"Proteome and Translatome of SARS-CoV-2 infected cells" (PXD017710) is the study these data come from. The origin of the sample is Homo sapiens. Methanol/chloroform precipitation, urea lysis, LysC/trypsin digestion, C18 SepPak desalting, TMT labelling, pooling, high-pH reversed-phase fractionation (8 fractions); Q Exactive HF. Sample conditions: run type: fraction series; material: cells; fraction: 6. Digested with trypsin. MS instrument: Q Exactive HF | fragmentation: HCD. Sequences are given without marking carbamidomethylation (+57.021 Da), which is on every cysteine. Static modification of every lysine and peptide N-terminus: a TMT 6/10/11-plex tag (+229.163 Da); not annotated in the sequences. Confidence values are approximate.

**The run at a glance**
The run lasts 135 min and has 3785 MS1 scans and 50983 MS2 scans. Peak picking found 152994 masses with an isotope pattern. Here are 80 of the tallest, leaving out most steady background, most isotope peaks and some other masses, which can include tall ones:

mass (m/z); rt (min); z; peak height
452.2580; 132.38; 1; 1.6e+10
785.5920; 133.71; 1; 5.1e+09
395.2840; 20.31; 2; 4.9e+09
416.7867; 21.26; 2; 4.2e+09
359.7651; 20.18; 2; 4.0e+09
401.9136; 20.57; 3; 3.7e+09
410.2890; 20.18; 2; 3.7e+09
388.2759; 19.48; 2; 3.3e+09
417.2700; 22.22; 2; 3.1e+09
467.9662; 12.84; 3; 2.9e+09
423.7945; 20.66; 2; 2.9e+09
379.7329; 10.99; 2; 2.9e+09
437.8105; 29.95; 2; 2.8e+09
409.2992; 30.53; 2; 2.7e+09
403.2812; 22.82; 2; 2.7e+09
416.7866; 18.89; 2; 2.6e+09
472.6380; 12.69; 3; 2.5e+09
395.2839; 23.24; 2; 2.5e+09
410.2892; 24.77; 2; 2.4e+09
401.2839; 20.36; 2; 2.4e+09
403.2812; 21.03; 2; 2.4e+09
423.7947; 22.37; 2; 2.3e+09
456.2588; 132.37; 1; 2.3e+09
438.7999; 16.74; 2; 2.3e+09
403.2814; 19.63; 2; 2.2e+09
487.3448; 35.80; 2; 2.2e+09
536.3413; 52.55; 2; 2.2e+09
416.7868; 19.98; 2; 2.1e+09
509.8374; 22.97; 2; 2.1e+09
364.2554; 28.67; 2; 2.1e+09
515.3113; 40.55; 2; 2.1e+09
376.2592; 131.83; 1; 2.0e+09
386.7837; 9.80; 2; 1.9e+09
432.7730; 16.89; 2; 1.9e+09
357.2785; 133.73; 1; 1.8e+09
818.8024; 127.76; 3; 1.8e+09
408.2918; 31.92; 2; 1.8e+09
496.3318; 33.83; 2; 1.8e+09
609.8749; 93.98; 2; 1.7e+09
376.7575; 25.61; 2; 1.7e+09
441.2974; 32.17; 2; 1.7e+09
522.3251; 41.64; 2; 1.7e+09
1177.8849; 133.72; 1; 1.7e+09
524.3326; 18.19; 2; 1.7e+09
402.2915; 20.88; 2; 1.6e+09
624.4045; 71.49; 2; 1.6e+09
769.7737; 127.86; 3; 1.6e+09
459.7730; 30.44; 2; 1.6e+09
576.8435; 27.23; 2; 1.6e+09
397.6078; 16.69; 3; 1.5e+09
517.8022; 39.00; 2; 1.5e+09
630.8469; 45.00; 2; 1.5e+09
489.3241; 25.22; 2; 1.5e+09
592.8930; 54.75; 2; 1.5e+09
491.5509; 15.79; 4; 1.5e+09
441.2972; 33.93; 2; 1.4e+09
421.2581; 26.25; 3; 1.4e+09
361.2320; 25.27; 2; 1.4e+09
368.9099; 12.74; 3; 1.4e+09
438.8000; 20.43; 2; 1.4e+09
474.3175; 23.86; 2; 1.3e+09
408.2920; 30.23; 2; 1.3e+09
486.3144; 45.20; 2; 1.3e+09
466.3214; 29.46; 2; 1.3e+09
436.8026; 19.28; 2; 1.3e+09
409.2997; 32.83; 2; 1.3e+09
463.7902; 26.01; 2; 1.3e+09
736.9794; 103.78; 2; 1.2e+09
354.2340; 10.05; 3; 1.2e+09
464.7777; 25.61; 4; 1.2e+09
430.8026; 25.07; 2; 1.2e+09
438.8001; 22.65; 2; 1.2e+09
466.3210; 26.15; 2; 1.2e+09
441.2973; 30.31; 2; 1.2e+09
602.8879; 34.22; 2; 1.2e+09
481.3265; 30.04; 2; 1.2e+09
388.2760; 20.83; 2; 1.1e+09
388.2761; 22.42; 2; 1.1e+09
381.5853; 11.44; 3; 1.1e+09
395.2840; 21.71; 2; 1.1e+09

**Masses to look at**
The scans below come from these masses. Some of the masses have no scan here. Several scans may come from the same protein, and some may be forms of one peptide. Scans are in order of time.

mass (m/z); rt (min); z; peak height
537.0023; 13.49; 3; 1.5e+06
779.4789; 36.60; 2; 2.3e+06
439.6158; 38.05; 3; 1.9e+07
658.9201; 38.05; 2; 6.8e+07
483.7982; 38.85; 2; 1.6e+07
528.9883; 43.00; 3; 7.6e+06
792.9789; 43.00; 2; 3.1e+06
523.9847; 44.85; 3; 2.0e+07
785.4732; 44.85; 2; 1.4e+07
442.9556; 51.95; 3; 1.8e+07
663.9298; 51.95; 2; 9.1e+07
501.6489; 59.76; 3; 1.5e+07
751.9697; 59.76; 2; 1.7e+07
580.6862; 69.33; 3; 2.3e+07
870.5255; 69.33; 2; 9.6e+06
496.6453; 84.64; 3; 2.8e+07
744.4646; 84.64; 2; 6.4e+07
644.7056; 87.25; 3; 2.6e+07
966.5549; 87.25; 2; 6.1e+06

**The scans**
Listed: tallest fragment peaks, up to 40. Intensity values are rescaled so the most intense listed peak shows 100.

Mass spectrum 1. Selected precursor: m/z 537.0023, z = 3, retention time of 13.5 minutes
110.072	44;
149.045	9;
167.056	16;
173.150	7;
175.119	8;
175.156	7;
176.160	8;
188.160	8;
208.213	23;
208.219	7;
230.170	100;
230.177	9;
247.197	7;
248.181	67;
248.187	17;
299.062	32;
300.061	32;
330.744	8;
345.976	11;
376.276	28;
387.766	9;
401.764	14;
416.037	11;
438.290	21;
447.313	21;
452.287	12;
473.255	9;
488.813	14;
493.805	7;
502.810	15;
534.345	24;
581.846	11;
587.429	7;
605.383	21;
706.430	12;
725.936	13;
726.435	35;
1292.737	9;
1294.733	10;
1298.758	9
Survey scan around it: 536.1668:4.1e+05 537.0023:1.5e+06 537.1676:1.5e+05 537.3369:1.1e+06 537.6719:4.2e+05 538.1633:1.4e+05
Suggested sequence: KTNTTASAK
Chance of being right: 99%
Peak assignments: intact tag 230.170, y1 376.276, y3 534.345, y2 447.313, y4 605.383, b5²⁺ 502.810, b3²⁺ 401.764, b4²⁺ 452.287, y5 706.430, b7²⁺ 581.846, b1 587.429, b5-H2O²⁺ 493.805

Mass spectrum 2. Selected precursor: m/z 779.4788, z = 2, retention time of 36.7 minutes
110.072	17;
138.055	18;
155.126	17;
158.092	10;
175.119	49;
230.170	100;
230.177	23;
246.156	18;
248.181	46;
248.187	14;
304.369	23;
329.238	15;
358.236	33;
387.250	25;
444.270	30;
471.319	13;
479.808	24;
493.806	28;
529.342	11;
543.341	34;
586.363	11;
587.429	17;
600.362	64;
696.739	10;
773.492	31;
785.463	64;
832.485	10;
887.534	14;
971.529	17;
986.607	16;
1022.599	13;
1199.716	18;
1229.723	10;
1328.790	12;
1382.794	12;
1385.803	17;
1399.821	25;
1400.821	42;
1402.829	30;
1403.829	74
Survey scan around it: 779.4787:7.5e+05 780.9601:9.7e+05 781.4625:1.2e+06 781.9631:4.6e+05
Suggested sequence: KADNVVNIAR
Chance of being right: 99%
Peak assignments: intact tag 230.170, y7 785.463, b7²⁺ 600.362, y1 175.119, b6²⁺ 543.341, b3 773.492, b5²⁺ 493.806, y2 246.156, b7 1199.716, b1 587.429, y9 971.529, b5 986.607, b4 887.534, y1-NH3 158.092

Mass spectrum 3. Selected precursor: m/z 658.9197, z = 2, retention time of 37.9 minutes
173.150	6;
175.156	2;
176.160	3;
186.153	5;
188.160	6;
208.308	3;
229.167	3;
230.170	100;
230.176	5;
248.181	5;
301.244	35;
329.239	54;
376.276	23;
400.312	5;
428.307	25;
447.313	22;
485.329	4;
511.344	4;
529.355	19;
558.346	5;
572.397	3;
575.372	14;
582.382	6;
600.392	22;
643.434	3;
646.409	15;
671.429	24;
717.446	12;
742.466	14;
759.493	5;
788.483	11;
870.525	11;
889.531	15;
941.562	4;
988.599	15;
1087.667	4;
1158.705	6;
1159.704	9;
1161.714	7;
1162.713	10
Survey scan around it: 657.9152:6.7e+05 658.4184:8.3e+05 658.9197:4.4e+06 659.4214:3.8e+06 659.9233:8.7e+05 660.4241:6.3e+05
Suggested sequence: VVTAAAQAK
Chance of being right: 99%
Peak assignments: intact tag 230.170, b1 329.239, a1 301.244, b2 428.307, b5 671.429, y1 376.276, y2 447.313, b4 600.392, b3 529.355, y7 889.531, y4 646.409, y8 988.599, b6 742.466, y3 575.372, y5 717.446, y6 788.483, b7 870.525, b4-H2O 582.382, y3-NH3 558.346, a2 400.312, b3-H2O 511.344, b8 941.562, a4 572.397, a5 643.434

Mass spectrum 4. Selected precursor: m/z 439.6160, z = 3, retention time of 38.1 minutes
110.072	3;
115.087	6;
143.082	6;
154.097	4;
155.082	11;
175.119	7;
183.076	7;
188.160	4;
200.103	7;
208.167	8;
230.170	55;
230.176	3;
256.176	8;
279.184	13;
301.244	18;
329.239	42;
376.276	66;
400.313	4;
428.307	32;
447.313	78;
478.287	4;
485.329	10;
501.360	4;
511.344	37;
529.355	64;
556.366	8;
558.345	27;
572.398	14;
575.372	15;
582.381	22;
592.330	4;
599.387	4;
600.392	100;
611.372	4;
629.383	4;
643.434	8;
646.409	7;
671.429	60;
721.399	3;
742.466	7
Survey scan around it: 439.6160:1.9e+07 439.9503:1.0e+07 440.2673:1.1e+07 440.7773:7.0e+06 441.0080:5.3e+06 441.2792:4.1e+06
The same neutral mass as scan 3, in a different charge state and at about the same time. The peaks in common include scan 3's b3, b4, b5, b6, y1, y2, y3 and y4.
Suggested sequence: VVTAAAQAK
Chance of being right: 99%
Peak assignments: b4 600.392, y2 447.313, y1 376.276, b3 529.355, b5 671.429, intact tag 230.170, b1 329.239, b3-H2O 511.344, b2 428.307, y3-NH3 558.345, b4-H2O 582.381, a1 301.244, y3 575.372, a4 572.398, a5 643.434, int. AQ 200.103, y4 646.409, b6 742.466, int. AA 143.082, int. AA-CO 115.087, y4-NH3 629.383, a3 501.360, a2 400.313

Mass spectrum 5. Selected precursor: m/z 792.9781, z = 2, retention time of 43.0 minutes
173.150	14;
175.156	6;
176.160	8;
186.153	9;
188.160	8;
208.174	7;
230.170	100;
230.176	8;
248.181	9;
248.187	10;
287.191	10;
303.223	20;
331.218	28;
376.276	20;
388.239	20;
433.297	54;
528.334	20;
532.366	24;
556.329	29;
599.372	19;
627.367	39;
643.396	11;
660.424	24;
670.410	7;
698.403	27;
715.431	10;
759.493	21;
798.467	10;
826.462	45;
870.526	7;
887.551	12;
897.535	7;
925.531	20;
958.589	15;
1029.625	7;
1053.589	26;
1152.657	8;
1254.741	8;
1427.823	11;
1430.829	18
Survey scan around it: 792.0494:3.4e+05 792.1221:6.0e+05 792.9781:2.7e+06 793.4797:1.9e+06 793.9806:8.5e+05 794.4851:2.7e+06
Suggested sequence: TGPAAAQVQVGK
Chance of being right: 99%
Peak assignments: intact tag 230.170, y2 433.297, b7 826.462, b5 627.367, b4 556.329, b1 331.218, b6 698.403, b9 1053.589, y3 532.366, y4 660.424, y5 759.493, a4 528.334, b8 925.531, b2 388.239, a1 303.223, y1 376.276, a5 599.372, y7 958.589, y6 887.551, y4-NH3 643.396, a7 798.467, y11 1254.741, b10 1152.657, a8 897.535, y6-NH3 870.526, a6 670.410, y8 1029.625

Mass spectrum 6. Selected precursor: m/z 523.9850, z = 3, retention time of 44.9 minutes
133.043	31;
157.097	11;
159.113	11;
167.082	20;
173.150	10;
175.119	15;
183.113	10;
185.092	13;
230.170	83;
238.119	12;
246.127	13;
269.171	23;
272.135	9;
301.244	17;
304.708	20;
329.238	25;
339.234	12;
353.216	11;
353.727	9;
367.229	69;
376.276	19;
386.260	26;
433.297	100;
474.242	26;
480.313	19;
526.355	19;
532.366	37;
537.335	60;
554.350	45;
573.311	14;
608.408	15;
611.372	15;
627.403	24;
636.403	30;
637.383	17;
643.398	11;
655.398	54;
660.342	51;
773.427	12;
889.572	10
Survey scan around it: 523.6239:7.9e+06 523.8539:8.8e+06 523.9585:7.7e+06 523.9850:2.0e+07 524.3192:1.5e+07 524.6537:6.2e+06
Suggested sequence: VGPATPSAQVGK
Chance of being right: 99%
Peak assignments: y2 433.297, intact tag 230.170, b5 655.398, b4 554.350, y3 532.366, b2 386.260, b1 329.238, a5 627.403, y1 376.276, a4 526.355, b5-H2O 637.383, a1 301.244, y4-NH3 643.398
Probably mixed in: HIGVCISVANNR [z=3] - y1 175.119, y4 474.242, b2 480.313, b3 537.335, y5 573.311, b4 636.403, y6 660.342, y7 773.427

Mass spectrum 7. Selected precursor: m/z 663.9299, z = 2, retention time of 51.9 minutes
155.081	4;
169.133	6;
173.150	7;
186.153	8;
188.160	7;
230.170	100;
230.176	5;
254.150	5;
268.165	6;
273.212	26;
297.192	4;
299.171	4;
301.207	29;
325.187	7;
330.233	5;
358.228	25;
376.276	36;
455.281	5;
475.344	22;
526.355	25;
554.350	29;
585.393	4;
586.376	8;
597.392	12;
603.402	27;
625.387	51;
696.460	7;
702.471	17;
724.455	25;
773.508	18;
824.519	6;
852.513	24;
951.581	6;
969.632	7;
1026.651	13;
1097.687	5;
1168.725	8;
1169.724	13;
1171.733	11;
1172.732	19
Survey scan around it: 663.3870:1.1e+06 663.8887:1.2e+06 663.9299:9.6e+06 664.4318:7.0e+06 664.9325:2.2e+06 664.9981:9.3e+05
Suggested sequence: AGPVAVQVK
Chance of being right: 99%
Peak assignments: intact tag 230.170, b5 625.387, y1 376.276, b1 301.207, b4 554.350, y3 603.402, a1 273.212, a4 526.355, b2 358.228, b6 724.455, b7 852.513, y2 475.344, y5 773.508, y4 702.471, y8 1026.651, a5 597.392, y3-NH3 586.376, y7 969.632, a6 696.460, int. GPVA 325.187, b8 951.581, int. PVA 268.165, a7 824.519, int. GPV 254.150, b3 455.281, a2 330.233, int. AVQ 299.171, int. GP 155.081, y3-H2O 585.393

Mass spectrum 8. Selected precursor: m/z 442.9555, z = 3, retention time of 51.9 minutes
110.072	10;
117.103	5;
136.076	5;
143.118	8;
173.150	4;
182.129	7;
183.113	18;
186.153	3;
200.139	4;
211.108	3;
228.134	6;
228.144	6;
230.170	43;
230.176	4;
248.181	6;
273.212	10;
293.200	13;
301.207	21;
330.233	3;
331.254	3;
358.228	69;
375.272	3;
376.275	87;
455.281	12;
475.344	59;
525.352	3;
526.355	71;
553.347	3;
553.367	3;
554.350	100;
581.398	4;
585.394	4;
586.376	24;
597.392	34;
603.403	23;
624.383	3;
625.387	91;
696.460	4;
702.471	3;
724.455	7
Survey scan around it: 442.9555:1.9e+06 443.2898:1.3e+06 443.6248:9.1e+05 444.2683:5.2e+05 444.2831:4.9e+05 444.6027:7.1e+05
Same neutral mass as scan 7, in a different charge state and at about the same time. Shared peaks include scan 7's b3, b4, b5, b6, y1, y2, y3 and y4.
Suggested sequence: AGPVAVQVK
Chance of being right: 99%
Peak assignments: b4 554.350, b5 625.387, y1 376.275, a4 526.355, b2 358.228, y2 475.344, intact tag 230.170, a5 597.392, y3-NH3 586.376, y3 603.403, b1 301.207, b3 455.281, a1 273.212, b6 724.455, int. VQ 228.134, int. VQ-CO 200.139, y3-H2O 585.394, a6 696.460, a2 330.233, y4 702.471

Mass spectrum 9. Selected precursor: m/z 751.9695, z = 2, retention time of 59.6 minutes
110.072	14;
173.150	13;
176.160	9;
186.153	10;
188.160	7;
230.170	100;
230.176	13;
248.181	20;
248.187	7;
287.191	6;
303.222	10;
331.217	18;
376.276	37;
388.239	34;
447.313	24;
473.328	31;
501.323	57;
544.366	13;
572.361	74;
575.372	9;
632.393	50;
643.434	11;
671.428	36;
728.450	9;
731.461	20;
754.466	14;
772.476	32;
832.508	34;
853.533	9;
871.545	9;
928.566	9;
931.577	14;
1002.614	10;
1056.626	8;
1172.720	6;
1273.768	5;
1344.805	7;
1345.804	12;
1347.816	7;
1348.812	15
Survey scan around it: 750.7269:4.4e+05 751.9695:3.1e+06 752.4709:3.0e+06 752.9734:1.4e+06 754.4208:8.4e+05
Suggested sequence: TGLAVTVGQAK
Chance of being right: 99%
Peak assignments: intact tag 230.170, b4 572.361, b3 501.323, y4 632.393, y1 376.276, b5 671.428, b2 388.239, y6 832.508, b6 772.476, a3 473.328, y2 447.313, y5 731.461, b1 331.217, y7 931.577, b6-H2O 754.466, a4 544.366, a5 643.434, a1 303.222, y8 1002.614, b7-H2O 853.533, b7 871.545, b8 928.566, y3 575.372, b9 1056.626, y10 1172.720

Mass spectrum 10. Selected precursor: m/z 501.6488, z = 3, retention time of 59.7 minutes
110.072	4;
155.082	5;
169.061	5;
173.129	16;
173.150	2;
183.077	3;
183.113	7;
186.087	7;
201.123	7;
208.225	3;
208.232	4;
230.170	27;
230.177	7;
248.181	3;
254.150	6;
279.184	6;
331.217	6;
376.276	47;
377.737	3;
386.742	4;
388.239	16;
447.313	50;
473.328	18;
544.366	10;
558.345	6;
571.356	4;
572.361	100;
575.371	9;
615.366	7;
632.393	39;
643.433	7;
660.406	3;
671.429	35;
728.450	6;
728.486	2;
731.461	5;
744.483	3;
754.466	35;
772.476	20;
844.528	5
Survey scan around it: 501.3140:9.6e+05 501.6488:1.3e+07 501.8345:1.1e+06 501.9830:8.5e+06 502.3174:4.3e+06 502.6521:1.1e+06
The same neutral mass as scan 9, at another charge and at about the same time. The peaks in common include scan 9's b4, b5, b6, y1, y2, y3, y4 and y5.
Suggested sequence: TGLAVTVGQAK
Chance of being right: 99%
Peak assignments: b4 572.361, y2 447.313, y1 376.276, y4 632.393, b6-H2O 754.466, b5 671.429, intact tag 230.170, b6 772.476, a3 473.328, b2 388.239, int. VT-CO 173.129, a4 544.366, y3 575.371, y4-NH3 615.366, int. VT-H2O 183.113, a5 643.433, int. GQ 186.087, int. VT 201.123, b1 331.217, y5 731.461, a6 744.483

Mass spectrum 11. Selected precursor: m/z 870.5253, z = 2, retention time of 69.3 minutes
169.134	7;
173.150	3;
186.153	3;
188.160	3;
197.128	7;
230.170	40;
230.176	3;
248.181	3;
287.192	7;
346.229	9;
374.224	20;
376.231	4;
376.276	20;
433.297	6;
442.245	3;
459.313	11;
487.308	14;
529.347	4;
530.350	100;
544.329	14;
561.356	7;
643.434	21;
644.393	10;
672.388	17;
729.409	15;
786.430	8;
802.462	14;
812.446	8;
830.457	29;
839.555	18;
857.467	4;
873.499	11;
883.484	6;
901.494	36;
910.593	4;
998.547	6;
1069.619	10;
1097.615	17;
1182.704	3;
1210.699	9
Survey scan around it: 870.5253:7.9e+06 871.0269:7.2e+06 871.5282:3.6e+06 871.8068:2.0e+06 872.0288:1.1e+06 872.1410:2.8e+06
Suggested sequence: GSLGQGTAPVLPGK
Chance of being right: 99%
Peak assignments: y3 530.350, intact tag 230.170, b8 901.494, b7 830.457, y4 643.434, b2 374.224, y1 376.276, y6 839.555, b5 672.388, b10 1097.615, b6 729.409, a7 802.462, b4 544.329, b3 487.308, a3 459.313, a8 873.499, a10 1069.619, a5 644.393, a2 346.229, b11 1210.699, b7-H2O 812.446, b1 287.192, int. PV-CO 169.134, int. PV 197.128, b8-H2O 883.484, y2 433.297, b9 998.547, y7 910.593, a11 1182.704

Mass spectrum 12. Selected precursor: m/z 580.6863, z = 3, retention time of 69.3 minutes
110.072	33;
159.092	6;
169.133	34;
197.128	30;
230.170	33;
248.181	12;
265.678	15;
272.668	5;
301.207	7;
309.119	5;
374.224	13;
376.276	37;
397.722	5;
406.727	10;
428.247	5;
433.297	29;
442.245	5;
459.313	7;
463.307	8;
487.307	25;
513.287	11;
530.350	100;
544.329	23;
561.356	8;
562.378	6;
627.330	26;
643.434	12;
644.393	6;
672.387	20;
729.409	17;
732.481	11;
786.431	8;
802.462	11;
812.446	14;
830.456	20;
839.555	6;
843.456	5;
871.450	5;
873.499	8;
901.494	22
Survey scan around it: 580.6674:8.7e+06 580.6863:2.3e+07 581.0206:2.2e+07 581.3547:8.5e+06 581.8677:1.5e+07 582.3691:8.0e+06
The same neutral mass as scan 11, at another charge and at about the same time. Recurring here: scan 11's b6, b7, b8, y1, y2, y3, y4 and y6.
Suggested sequence: GSLGQGTAPVLPGK
Chance of being right: 99%
Peak assignments: y3 530.350, y1 376.276, int. PV-CO 169.133, intact tag 230.170, int. PV 197.128, y2 433.297, b3 487.307, b4 544.329, b8 901.494, b7 830.456, b5 672.387, b6 729.409, y3²⁺ 265.678, b7-H2O 812.446, b2 374.224, y4 643.434, a7 802.462, a8 873.499, a3 459.313, y6 839.555, a5 644.393

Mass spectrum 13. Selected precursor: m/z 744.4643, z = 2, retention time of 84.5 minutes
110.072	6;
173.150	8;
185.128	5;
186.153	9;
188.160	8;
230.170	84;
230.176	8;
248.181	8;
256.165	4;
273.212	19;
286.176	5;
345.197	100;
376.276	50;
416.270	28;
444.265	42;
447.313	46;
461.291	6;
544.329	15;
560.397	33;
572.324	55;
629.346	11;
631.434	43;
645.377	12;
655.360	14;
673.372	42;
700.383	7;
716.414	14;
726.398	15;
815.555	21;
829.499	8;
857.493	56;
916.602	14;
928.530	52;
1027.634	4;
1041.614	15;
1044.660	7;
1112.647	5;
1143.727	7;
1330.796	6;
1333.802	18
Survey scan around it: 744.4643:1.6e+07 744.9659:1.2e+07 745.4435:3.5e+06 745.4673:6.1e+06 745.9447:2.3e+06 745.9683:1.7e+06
Suggested sequence: DVQTALALAK
Chance of being right: 99%
Peak assignments: b1 345.197, intact tag 230.170, b6 857.493, b3 572.324, b7 928.530, y1 376.276, y2 447.313, y4 631.434, b2 444.265, b4 673.372, y3 560.397, a2 416.270, y6 815.555, b5-H2O 726.398, b8 1041.614, a3 544.329, b4-H2O 655.360, y7 916.602, a4 645.377, a6 829.499, y8 1044.660, y9 1143.727, int. TAL 286.176, b9 1112.647, int. AL 185.128, y8-NH3 1027.634, int. ALA 256.165

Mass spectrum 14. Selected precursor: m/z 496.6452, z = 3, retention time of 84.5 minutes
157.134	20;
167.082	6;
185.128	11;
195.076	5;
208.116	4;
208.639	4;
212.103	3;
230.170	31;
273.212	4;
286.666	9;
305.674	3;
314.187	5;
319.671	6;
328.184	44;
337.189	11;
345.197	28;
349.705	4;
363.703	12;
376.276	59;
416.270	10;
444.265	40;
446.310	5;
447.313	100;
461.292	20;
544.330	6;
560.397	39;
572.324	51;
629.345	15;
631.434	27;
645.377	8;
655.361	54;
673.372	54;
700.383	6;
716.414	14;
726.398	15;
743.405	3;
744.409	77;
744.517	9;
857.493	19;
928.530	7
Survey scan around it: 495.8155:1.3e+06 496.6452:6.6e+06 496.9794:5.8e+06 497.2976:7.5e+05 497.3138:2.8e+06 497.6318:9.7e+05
Same neutral mass as scan 13, in a different charge state and at about the same time. Shared peaks include scan 13's b3, b4, b6, b7, y1, y2, y3 and y4.
Suggested sequence: DVQTALALAK
Chance of being right: 99%
Peak assignments: y2 447.313, b5 744.409, y1 376.276, b4-H2O 655.361, b4 673.372, b3 572.324, b2 444.265, y3 560.397, intact tag 230.170, b1 345.197, y4 631.434, int. AL-CO 157.134, b6 857.493, b5-H2O 726.398, a5 716.414, int. AL 185.128, a2 416.270, y5 744.517, a4 645.377, b7 928.530, a3 544.330

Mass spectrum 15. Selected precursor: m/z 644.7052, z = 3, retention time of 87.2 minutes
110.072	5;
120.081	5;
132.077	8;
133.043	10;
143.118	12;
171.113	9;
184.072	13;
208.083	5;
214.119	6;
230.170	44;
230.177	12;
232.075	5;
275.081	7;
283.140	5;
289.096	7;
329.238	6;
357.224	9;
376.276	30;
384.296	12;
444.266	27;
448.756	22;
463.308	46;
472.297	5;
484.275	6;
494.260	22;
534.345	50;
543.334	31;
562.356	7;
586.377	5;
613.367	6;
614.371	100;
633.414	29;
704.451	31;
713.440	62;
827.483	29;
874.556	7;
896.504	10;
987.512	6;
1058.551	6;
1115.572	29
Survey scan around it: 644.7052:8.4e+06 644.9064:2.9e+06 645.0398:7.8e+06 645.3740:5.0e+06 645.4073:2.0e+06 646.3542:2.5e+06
Suggested sequence: VDVAVNCAGIAVASK
Chance of being right: 99%
Peak assignments: b4 614.371, b5 713.440, y3 534.345, y2 463.308, intact tag 230.170, b3 543.334, y5 704.451, y1 376.276, b6 827.483, y4 633.414, b9 1115.572, b2 444.266, int. VA-CO 143.118, Imm-C(cam) 133.043, int. VA 171.113, int. CAG 289.096, y7 874.556, int. NC 275.081, int. VN 214.119, b8 1058.551, b7 987.512, b1 329.238, a4 586.377, int. CA 232.075

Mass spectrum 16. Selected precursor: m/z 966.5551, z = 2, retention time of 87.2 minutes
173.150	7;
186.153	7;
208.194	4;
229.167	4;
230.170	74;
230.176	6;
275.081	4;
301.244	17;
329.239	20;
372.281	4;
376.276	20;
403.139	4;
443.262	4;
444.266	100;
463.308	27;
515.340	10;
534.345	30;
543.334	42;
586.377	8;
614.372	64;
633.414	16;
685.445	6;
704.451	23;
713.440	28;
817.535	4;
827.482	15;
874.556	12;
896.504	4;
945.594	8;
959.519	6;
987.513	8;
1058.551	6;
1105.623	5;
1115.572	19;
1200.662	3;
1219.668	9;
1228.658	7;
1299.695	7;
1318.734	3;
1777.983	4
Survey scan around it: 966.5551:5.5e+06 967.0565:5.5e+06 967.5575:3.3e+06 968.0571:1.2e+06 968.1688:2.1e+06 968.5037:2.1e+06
The same neutral mass as scan 15, at another charge and at about the same time. The peaks in common include scan 15's b8, b9, y1, y2, y3, y4, y5 and y7.
Suggested sequence: VDVAVNCAGIAVASK
Chance of being right: 99%
Peak assignments: b2 444.266, intact tag 230.170, b4 614.372, b3 543.334, y3 534.345, b5 713.440, y2 463.308, y5 704.451, y1 376.276, b1 329.239, b9 1115.572, a1 301.244, y4 633.414, b6 827.482, y7 874.556, a3 515.340, y10 1219.668, b7 987.513, y8 945.594, a4 586.377, b11 1299.695, b10 1228.658, b8 1058.551, a5 685.445, a7 959.519, y9 1105.623, int. NCAG 403.139, y6 817.535, int. NC 275.081, a10 1200.662, y11 1318.734

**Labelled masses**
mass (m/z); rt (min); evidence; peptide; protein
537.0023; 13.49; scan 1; KTNTTASAK; TCOF1
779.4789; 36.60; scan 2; KADNVVNIAR; NUP205
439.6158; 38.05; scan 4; VVTAAAQAK; TCOF1
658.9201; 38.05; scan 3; VVTAAAQAK; TCOF1
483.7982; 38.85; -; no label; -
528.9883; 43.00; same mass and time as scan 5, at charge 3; TGPAAAQVQVGK; TCOF1
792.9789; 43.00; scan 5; TGPAAAQVQVGK; TCOF1
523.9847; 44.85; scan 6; VGPATPSAQVGK; TCOF1
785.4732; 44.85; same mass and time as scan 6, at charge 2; VGPATPSAQVGK; TCOF1
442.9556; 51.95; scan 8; AGPVAVQVK; TCOF1
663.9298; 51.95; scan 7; AGPVAVQVK; TCOF1
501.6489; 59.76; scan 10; TGLAVTVGQAK; TCOF1
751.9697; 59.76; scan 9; TGLAVTVGQAK; TCOF1
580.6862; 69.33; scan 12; GSLGQGTAPVLPGK; TCOF1
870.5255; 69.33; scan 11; GSLGQGTAPVLPGK; TCOF1
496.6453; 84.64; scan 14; DVQTALALAK; HSD17B10
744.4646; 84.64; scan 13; DVQTALALAK; HSD17B10
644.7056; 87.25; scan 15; VDVAVNCAGIAVASK; HSD17B10
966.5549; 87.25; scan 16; VDVAVNCAGIAVASK; HSD17B10

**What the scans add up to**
- Scans 1, 3, 4, 5, 6, 7, 8, 9, 10, 11 and 12: 7 peptides of Treacle protein (TCOF1, Q13428). These scans cover residues 459-470, 529-540, 592-600, 647-655, 706-716, 733-746 and 812-820 of its 1488 residues.
- Scans 13, 14, 15 and 16: 2 peptides of 3-hydroxyacyl-CoA dehydrogenase type-2 (HSD17B10, Q99714). These scans cover residues 70-79 and 85-99 of its 261 residues.